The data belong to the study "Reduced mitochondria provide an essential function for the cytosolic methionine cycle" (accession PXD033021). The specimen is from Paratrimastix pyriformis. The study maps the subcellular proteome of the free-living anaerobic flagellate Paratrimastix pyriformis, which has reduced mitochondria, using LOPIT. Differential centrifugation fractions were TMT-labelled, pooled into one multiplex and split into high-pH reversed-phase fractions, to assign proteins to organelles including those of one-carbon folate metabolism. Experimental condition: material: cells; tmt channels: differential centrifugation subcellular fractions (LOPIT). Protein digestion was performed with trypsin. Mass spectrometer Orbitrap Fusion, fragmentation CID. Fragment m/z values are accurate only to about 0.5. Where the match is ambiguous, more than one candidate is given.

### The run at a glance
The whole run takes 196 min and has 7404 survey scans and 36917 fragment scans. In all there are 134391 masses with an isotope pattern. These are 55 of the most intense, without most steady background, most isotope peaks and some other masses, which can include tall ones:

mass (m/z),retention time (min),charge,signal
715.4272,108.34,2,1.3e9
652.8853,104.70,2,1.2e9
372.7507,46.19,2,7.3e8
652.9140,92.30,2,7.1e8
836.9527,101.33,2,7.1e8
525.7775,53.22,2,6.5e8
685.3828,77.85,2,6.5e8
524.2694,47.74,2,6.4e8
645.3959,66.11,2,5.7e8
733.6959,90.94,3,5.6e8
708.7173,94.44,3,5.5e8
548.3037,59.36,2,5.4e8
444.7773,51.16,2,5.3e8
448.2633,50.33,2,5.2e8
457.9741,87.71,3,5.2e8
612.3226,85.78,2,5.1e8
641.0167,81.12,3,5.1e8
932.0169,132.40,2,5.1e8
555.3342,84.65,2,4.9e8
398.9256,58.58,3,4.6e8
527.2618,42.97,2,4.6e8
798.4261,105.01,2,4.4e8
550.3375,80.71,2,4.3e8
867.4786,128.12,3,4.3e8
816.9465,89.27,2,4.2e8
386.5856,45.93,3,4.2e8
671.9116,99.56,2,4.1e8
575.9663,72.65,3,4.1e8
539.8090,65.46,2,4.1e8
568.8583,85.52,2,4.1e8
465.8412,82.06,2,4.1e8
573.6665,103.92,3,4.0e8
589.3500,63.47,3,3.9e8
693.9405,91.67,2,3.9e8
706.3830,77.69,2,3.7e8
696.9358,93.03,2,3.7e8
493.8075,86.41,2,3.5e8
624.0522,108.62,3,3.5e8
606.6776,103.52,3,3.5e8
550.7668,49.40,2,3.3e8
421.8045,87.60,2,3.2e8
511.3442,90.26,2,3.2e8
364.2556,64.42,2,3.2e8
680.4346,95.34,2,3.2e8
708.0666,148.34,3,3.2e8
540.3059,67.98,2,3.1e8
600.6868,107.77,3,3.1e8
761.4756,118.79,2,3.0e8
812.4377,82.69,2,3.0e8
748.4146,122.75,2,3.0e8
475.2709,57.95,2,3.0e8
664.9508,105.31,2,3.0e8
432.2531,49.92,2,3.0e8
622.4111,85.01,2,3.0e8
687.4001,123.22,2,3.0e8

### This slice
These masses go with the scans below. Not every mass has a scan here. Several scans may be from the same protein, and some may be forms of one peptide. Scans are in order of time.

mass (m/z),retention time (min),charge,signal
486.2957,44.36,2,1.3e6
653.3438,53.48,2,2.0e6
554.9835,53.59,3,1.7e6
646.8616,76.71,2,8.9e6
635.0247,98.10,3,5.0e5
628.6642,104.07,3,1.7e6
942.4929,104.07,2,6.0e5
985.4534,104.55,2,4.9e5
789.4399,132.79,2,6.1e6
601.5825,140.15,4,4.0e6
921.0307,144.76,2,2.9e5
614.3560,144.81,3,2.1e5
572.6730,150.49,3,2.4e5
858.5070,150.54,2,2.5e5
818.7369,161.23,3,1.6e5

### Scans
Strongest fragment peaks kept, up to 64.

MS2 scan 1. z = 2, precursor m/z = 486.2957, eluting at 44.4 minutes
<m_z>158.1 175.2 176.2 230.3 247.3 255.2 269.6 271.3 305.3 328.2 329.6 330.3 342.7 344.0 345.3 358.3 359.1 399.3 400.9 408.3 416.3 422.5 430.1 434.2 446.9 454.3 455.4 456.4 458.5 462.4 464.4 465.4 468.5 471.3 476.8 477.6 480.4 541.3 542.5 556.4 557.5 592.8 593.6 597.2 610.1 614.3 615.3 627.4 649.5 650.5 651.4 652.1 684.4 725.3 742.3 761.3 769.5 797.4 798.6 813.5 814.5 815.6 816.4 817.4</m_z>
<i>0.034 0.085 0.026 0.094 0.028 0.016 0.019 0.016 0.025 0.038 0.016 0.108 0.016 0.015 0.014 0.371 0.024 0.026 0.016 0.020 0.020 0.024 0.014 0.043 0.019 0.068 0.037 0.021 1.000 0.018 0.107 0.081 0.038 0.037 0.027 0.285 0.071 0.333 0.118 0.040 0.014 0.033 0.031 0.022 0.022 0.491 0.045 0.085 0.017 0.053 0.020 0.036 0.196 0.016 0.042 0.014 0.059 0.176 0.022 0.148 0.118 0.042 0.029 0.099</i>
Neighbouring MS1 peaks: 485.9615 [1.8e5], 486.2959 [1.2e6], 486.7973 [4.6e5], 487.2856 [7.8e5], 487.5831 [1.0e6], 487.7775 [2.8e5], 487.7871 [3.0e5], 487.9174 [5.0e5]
Potential peptides:
1. [TMT6plex]-QPTAGLR, 99%
Source protein: Nucleoporin protein Ndc1-Nup (PAPYR_6953, A0ABQ8UEA3)
Marked peaks:
mz,ion
175.2,y1
345.3,y3
416.3,y4
614.3,y6
358.3,b1
556.4,b3
627.4,b4
684.4,b5
797.4,b6
158.1,y1-NH3
328.2,y3-NH3
399.3,y4-NH3
330.3,a1
769.5,a6
477.6,prec-H2O(2+)
557.5,b3+i
615.3,y6+i
798.6,b6+i

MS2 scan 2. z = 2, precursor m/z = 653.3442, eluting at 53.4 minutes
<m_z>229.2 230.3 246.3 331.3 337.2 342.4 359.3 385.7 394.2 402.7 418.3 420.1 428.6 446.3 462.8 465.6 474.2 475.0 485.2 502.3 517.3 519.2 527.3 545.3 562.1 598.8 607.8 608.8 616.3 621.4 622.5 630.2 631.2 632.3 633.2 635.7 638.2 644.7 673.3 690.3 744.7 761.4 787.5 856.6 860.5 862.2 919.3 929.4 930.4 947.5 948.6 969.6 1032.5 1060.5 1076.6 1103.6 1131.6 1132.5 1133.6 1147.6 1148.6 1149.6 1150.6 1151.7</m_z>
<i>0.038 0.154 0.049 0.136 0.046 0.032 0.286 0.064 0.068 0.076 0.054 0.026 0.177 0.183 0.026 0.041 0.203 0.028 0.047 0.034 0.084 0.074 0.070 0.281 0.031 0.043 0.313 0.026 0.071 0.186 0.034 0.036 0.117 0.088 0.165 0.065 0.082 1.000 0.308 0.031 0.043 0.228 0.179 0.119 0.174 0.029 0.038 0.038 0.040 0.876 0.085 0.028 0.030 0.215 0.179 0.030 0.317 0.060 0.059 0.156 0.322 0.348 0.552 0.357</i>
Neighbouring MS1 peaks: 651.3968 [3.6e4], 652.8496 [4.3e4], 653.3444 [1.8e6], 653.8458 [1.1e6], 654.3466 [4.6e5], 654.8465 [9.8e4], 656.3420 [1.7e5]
Potential peptides:
1. [TMT6plex]-ESVQNC[Carbamidomethyl]LAR, 99%
Source protein: F-box domain-containing protein (PAPYR_4263, A0ABQ8UM63)
Marked peaks:
mz,ion
246.3,y2
519.2,y4
633.2,y5
761.4,y6
860.5,y7
947.5,y8
474.2,y8(2+)
446.3,b2
545.3,b3
673.3,b4
787.5,b5
1060.5,b7
1131.6,b8
229.2,y2-NH3
502.3,y4-NH3
616.3,y5-NH3
527.3,b3-H2O
331.3,a1
418.3,a2
517.3,a3
1103.6,a8
359.3,y3 or b1
644.7,prec-H2O(2+)
948.6,y8+i
1132.5,b8+i

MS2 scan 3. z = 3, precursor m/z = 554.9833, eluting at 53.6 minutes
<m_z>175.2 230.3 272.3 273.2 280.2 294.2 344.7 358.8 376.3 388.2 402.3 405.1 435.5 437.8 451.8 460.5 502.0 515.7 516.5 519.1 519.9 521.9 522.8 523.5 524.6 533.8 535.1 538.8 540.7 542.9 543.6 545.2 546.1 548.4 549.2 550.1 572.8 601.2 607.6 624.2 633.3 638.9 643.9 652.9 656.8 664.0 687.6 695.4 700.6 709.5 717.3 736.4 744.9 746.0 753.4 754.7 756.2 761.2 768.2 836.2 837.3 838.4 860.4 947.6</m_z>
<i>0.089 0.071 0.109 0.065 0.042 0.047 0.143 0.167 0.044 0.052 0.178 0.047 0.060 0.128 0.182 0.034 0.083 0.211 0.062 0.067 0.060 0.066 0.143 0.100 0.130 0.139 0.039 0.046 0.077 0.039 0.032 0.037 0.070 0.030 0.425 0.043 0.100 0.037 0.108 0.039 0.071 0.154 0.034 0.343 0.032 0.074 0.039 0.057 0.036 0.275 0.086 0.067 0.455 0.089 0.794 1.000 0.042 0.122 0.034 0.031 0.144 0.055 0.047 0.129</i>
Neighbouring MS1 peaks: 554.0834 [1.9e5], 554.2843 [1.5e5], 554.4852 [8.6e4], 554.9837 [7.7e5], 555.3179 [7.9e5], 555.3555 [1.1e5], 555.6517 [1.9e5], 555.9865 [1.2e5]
Against scan 2, the neutral mass is about 357.25 Da heavier. Shared peaks include that scan's y4, y5, y6, y7 and y8.
Potential peptides:
1. [TMT6plex]-K[TMT6plex]ESVQNC[Carbamidomethyl]LAR, 99%
Source protein: F-box domain-containing protein (PAPYR_4263, A0ABQ8UM63)
Marked peaks:
mz,ion
175.2,y1
519.1,y4
633.3,y5
761.2,y6
860.4,y7
947.6,y8
538.8,y9(2+)
358.8,b2(2+)
402.3,b3(2+)
451.8,b4(2+)
515.7,b5(2+)
572.8,b6(2+)
652.9,b7(2+)
709.5,b8(2+)
744.9,b9(2+)
549.2,prec-H2O(3+)

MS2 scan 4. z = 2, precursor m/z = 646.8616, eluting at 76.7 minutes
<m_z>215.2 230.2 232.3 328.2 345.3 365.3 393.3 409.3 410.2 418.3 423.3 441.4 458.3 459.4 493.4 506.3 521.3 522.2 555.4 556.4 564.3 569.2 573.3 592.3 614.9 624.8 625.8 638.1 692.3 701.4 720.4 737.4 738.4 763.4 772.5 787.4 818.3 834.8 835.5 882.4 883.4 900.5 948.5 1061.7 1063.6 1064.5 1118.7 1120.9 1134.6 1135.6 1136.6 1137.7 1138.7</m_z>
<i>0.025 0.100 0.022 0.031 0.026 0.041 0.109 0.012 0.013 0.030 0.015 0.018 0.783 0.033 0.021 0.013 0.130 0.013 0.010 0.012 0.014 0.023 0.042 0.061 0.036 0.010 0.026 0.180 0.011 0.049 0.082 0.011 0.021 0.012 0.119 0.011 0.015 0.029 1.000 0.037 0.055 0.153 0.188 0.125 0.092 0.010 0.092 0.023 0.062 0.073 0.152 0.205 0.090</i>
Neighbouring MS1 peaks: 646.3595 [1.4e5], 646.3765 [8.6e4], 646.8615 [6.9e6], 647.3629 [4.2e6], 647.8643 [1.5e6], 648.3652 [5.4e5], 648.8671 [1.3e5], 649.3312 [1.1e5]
Potential peptides:
1. [TMT6plex]-YQAQDIIGR, 99%
Source protein: acetyl-CoA carboxytransferase (PAPYR_5624, A0ABQ8UHD7)
Marked peaks:
mz,ion
232.3,y2
345.3,y3
458.3,y4
573.3,y5
701.4,y6
772.5,y7
900.5,y8
393.3,b1
521.3,b2
592.3,b3
720.4,b4
835.5,b5
948.5,b6
1061.7,b7
1118.7,b8
215.2,y2-NH3
328.2,y3-NH3
555.4,y5-H2O
882.4,y8-H2O
883.4,y8-NH3
365.3,a1
493.4,a2
638.1,prec-H2O(2+)
459.4,y4+i
522.2,b2+i

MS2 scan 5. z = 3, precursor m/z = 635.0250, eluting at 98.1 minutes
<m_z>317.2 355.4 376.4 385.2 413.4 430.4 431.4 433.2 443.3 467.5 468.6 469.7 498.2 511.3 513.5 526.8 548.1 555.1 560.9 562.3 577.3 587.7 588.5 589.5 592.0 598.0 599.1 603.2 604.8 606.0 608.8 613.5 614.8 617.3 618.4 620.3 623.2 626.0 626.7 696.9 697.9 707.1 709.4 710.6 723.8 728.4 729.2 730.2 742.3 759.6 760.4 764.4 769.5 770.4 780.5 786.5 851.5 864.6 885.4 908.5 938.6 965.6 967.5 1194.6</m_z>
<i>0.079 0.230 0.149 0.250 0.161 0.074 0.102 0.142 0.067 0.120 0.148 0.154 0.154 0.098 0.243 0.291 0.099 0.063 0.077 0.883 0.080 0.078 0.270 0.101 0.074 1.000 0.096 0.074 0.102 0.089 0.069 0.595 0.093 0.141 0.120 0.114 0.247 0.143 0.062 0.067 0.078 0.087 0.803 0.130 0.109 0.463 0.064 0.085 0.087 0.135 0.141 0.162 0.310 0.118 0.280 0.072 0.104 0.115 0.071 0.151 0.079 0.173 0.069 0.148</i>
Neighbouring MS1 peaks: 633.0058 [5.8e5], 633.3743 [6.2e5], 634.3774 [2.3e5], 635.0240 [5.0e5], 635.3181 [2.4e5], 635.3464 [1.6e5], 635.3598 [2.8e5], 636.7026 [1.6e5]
Potential peptides:
1. [TMT6plex]-DPTGQPLGGAAPQVPLR, 90%
Source protein: Transformation/transcription domain-associated protein (PAPYR_1892, A0ABQ8URJ0)
Marked peaks:
mz,ion
385.2,y3
709.4,y6
355.4,y6(2+)
780.5,y7
851.5,y8
908.5,y9
965.6,y10
588.5,y12(2+)
728.4,b5
938.6,b7
498.2,b8(2+)
526.8,b9(2+)
562.3,b10(2+)
1194.6,b11
598.0,b11(2+)
760.4,b14(2+)
317.2,a1

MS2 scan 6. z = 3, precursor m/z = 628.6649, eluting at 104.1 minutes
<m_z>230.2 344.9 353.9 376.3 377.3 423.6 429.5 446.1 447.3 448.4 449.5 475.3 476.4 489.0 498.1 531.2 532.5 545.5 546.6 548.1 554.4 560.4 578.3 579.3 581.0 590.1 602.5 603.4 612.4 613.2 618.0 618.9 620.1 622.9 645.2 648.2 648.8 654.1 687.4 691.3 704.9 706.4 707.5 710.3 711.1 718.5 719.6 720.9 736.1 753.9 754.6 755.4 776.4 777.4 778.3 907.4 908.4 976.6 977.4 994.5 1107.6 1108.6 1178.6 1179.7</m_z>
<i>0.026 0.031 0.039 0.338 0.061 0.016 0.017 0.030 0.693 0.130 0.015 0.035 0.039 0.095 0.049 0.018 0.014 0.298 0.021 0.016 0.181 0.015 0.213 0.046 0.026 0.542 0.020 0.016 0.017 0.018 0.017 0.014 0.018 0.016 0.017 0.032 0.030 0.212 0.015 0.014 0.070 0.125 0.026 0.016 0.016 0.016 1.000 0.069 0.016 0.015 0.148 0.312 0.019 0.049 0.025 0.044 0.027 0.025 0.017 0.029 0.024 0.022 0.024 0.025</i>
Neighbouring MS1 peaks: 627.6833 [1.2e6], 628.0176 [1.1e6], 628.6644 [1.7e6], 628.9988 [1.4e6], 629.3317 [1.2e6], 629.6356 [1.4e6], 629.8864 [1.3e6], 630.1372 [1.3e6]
Potential peptides:
1. [TMT6plex]-MQEGTMSLAQMAK[TMT6plex], 99%
Source protein: acetyl-CoA carboxytransferase (PAPYR_5624, A0ABQ8UHD7)
Marked peaks:
mz,ion
376.3,y1
447.3,y2
578.3,y3
706.4,y4
353.9,y4(2+)
777.4,y5
907.4,b6
994.5,b7
1107.6,b8
554.4,b8(2+)
1178.6,b9
590.1,b9(2+)
654.1,b10(2+)
719.6,b11(2+)
754.6,b12(2+)
489.0,y7(2+) or b7-H2O(2+)
377.3,y1+i
448.4,y2+i
579.3,y3+i
707.5,y4+i
778.3,y5+i
908.4,b6+i

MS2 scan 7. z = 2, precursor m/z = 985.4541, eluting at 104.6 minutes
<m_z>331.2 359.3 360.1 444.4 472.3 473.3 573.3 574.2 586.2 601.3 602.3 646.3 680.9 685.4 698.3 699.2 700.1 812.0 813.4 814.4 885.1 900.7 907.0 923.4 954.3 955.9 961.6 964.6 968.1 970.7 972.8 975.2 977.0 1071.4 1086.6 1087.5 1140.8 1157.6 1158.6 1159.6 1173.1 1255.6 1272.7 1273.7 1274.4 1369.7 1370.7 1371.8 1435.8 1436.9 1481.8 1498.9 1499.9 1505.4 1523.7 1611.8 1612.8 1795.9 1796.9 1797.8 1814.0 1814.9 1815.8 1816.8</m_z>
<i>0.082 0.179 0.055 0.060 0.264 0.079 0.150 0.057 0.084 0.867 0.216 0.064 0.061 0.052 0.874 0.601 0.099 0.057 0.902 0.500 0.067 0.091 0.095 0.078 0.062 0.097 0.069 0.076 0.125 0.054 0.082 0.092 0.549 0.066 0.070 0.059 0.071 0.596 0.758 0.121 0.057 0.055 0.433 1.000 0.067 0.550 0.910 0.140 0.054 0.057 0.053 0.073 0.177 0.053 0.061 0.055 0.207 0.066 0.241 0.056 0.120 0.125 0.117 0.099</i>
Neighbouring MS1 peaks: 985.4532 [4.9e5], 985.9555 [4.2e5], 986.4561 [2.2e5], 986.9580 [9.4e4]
Potential peptides:
1. [TMT6plex]-ELEPDSWADYSSADR, 99%
Source protein: Uncharacterized protein (PAPYR_9784, A0ABQ8UA69)
Marked peaks:
mz,ion
698.3,y6
1157.6,y10
1369.7,y12
685.4,y12(2+)
1611.8,y14
359.3,b1
472.3,b2
601.3,b3
900.7,b6
1086.6,b7
1435.8,b10
1795.9,b14
1481.8,y13-NH3
331.2,a1
444.4,a2
573.3,a3
813.4,y7 or b5
1272.7,y11 or b9
360.1,b1+i
473.3,b2+i
602.3,b3+i
1087.5,b7+i
1436.9,b10+i

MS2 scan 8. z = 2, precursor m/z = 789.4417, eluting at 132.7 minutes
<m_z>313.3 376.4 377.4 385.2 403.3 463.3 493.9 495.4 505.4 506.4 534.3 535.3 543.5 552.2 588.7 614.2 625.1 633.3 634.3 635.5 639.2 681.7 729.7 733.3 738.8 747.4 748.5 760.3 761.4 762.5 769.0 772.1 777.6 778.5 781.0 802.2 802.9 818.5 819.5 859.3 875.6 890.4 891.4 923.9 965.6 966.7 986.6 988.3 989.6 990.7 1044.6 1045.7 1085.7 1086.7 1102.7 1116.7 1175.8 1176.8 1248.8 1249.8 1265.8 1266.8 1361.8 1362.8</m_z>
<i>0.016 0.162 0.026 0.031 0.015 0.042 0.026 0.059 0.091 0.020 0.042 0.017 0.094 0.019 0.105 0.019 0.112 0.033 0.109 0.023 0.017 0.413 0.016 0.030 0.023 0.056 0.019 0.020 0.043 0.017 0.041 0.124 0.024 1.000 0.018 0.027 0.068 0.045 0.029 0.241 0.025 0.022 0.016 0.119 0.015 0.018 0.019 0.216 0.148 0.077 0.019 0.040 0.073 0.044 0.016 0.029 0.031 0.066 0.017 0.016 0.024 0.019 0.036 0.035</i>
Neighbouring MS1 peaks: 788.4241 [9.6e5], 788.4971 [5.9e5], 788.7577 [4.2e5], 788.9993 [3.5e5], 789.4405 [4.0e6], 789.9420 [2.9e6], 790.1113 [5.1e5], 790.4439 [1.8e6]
Potential peptides:
1. [Acetyl]-ATSTPLFGNIASK[TMT6plex], 90%
Source protein: acetyl-CoA carboxytransferase (PAPYR_5624, A0ABQ8UHD7)
Marked peaks:
mz,ion
376.4,y1
463.3,y2
534.3,y3
761.4,y5
818.5,y6
1175.8,y9
588.7,y9(2+)
1044.6,b10
385.2,b4-H2O
377.4,y1+i
535.3,y3+i
762.5,y5+i
819.5,y6+i

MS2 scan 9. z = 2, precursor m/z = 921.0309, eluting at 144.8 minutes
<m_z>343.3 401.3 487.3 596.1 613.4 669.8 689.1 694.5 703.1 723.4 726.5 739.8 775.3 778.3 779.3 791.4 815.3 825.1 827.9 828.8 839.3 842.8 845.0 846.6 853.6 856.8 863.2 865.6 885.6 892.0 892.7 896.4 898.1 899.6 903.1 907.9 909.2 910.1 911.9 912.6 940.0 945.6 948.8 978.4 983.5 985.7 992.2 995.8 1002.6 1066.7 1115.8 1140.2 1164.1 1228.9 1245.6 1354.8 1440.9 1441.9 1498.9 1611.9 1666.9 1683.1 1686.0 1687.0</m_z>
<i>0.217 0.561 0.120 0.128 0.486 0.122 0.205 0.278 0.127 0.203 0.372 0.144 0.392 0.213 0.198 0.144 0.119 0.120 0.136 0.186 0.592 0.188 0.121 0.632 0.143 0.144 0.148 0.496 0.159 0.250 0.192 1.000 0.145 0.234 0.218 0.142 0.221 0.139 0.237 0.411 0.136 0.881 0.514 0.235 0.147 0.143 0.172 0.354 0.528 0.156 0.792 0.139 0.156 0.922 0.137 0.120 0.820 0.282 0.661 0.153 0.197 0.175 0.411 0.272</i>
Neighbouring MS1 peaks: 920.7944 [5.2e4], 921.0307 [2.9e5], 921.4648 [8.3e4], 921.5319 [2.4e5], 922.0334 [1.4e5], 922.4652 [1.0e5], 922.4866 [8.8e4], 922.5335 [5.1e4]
Potential peptides:
1. [TMT6plex]-LGSC[Carbamidomethyl]QAVGLLPDLLR, 99%
Source protein: Transformation/transcription domain-associated protein (PAPYR_1892, A0ABQ8URJ0)
Marked peaks:
mz,ion
401.3,y3
613.4,y5
726.5,y6
839.3,y7
896.4,y8
995.8,y9
1066.7,y10
1354.8,y12
1498.9,y14
343.3,b1
487.3,b3
775.3,b5
846.6,b6
945.6,b7
1002.6,b8
1115.8,b9
1228.9,b10
1440.9,b12
1666.9,b14
985.7,b8-NH3
911.9,prec-H2O(2+)

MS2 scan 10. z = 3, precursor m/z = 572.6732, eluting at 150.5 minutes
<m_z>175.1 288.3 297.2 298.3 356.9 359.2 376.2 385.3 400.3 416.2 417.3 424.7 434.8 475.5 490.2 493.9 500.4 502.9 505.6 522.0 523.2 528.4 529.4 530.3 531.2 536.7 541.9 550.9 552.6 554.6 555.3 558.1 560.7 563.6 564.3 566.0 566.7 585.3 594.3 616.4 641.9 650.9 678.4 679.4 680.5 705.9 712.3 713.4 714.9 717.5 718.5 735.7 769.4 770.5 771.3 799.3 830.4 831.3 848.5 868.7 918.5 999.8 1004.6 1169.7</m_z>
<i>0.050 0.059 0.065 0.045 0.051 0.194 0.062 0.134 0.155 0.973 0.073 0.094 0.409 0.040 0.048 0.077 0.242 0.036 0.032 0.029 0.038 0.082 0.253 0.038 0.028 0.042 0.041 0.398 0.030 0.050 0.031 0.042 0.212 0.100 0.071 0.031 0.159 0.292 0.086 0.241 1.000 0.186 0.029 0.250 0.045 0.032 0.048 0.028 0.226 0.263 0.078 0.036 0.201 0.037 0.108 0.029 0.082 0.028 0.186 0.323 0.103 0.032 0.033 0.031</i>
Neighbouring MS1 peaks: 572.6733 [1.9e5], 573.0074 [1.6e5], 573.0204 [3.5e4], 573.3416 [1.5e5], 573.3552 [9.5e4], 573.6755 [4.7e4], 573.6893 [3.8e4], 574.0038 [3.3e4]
Potential peptides:
1. [TMT6plex]-QGILAGVMTSLGALR, 99%
Source protein: Nucleoporin protein Ndc1-Nup (PAPYR_6953, A0ABQ8UEA3)
Marked peaks:
mz,ion
175.1,y1
288.3,y2
359.2,y3
416.2,y4
529.4,y5
616.4,y6
717.5,y7
848.5,y8
424.7,y8(2+)
1004.6,y10
502.9,y10(2+)
528.4,b3
712.3,b5
769.4,b6
385.3,b6(2+)
868.7,b7
434.8,b7(2+)
550.9,b9(2+)
594.3,b10(2+)
650.9,b11(2+)
679.4,b12(2+)
714.9,b13(2+)
771.3,b14(2+)
541.9,b9-H2O(2+)
1169.7,b10-H2O
585.3,b10-H2O(2+)
641.9,b11-H2O(2+)
705.9,b13-H2O(2+)
500.4,a3 or b8(2+)
566.7,prec-H2O(3+)
417.3,y4+i
530.3,y5+i
713.4,b5+i
718.5,y7+i
770.5,b6+i

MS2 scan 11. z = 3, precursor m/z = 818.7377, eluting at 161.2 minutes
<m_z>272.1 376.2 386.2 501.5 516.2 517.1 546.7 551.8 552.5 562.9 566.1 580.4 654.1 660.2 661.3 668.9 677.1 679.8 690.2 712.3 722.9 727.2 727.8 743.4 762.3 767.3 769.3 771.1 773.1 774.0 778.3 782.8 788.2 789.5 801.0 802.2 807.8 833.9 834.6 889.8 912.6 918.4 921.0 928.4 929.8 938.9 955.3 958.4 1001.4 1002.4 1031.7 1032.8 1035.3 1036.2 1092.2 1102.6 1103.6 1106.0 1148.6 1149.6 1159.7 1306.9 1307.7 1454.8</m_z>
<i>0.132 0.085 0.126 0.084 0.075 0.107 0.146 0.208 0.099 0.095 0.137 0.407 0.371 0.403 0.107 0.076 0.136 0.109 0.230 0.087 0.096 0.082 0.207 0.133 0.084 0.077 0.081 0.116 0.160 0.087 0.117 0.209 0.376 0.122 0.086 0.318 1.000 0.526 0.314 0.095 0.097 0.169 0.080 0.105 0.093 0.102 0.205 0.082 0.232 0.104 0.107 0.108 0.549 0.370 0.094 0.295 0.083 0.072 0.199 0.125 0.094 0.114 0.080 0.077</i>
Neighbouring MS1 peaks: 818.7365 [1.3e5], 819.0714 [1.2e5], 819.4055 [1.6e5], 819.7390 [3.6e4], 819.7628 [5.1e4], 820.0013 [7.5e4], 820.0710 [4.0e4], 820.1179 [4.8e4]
Potential peptides:
1. [TMT6plex]-LTDMPMLAGFFNVQNC[Carbamidomethyl]NPR, 99%
Source protein: Uncharacterized protein (PAPYR_10539, A0ABQ8U5Q3)
Marked peaks:
mz,ion
272.1,y2
386.2,y3
660.2,y5
788.2,y6
1001.4,y8
1148.6,y9
677.1,y11(2+)
712.3,y12(2+)
834.6,y14(2+)
690.2,b4
918.4,b6
516.2,b7(2+)
1102.6,b8
1159.7,b9
580.4,b9(2+)
654.1,b10(2+)
727.8,b11(2+)
833.9,b13(2+)
1035.3,b16(2+)
1092.2,b17(2+)
769.3,y13(2+) or b5-H2O
661.3,y5+i
1002.4,y8+i
1103.6,b8+i
1149.6,y9+i

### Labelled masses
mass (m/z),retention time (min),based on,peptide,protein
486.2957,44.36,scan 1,[TMT6plex]-QPTAGLR,Nucleoporin protein Ndc1-Nup (A0ABQ8UEA3)
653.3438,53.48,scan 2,[TMT6plex]-ESVQNC[Carbamidomethyl]LAR,F-box domain-containing protein (A0ABQ8UM63)
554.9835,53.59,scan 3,[TMT6plex]-K[TMT6plex]ESVQNC[Carbamidomethyl]LAR,F-box domain-containing protein (A0ABQ8UM63)
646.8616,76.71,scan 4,[TMT6plex]-YQAQDIIGR,acetyl-CoA carboxytransferase (A0ABQ8UHD7)
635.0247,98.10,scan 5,[TMT6plex]-DPTGQPLGGAAPQVPLR,Transformation/transcription domain-associated protein (A0ABQ8URJ0)
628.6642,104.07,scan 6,[TMT6plex]-MQEGTMSLAQMAK[TMT6plex],acetyl-CoA carboxytransferase (A0ABQ8UHD7)
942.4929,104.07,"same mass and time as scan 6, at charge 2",[TMT6plex]-MQEGTMSLAQMAK[TMT6plex],acetyl-CoA carboxytransferase (A0ABQ8UHD7)
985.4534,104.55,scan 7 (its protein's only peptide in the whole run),[TMT6plex]-ELEPDSWADYSSADR,Uncharacterized protein (A0ABQ8UA69) (rests on one peptide)
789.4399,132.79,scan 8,[Acetyl]-ATSTPLFGNIASK[TMT6plex],acetyl-CoA carboxytransferase (A0ABQ8UHD7)
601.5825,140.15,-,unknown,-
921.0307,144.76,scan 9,[TMT6plex]-LGSC[Carbamidomethyl]QAVGLLPDLLR,Transformation/transcription domain-associated protein (A0ABQ8URJ0)
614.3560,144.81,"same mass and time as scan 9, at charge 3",[TMT6plex]-LGSC[Carbamidomethyl]QAVGLLPDLLR,Transformation/transcription domain-associated protein (A0ABQ8URJ0)
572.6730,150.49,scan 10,[TMT6plex]-QGILAGVMTSLGALR,Nucleoporin protein Ndc1-Nup (A0ABQ8UEA3)
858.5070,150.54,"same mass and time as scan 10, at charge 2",[TMT6plex]-QGILAGVMTSLGALR,Nucleoporin protein Ndc1-Nup (A0ABQ8UEA3)
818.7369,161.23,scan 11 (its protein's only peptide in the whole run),[TMT6plex]-LTDMPMLAGFFNVQNC[Carbamidomethyl]NPR,Uncharacterized protein (A0ABQ8U5Q3) (rests on one peptide)

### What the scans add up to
- Scans 1 and 10: 2 peptides of Nucleoporin protein Ndc1-Nup (PAPYR_6953, A0ABQ8UEA3). These scans cover residues 698-704 and 722-736 of its 922 residues.
- Scans 2 and 3: 2 peptides of F-box domain-containing protein (PAPYR_4263, A0ABQ8UM63). These scans cover residues 141-150 of its 631 residues.
- Scans 4, 6 and 8: 3 peptides of acetyl-CoA carboxytransferase (PAPYR_5624, A0ABQ8UHD7). These scans cover residues 2-14, 126-138 and 329-337 of its 1345 residues.
- Scans 5 and 9: 2 peptides of Transformation/transcription domain-associated protein (PAPYR_1892, A0ABQ8URJ0). These scans cover residues 1119-1133 and 2111-2127 of its 2279 residues.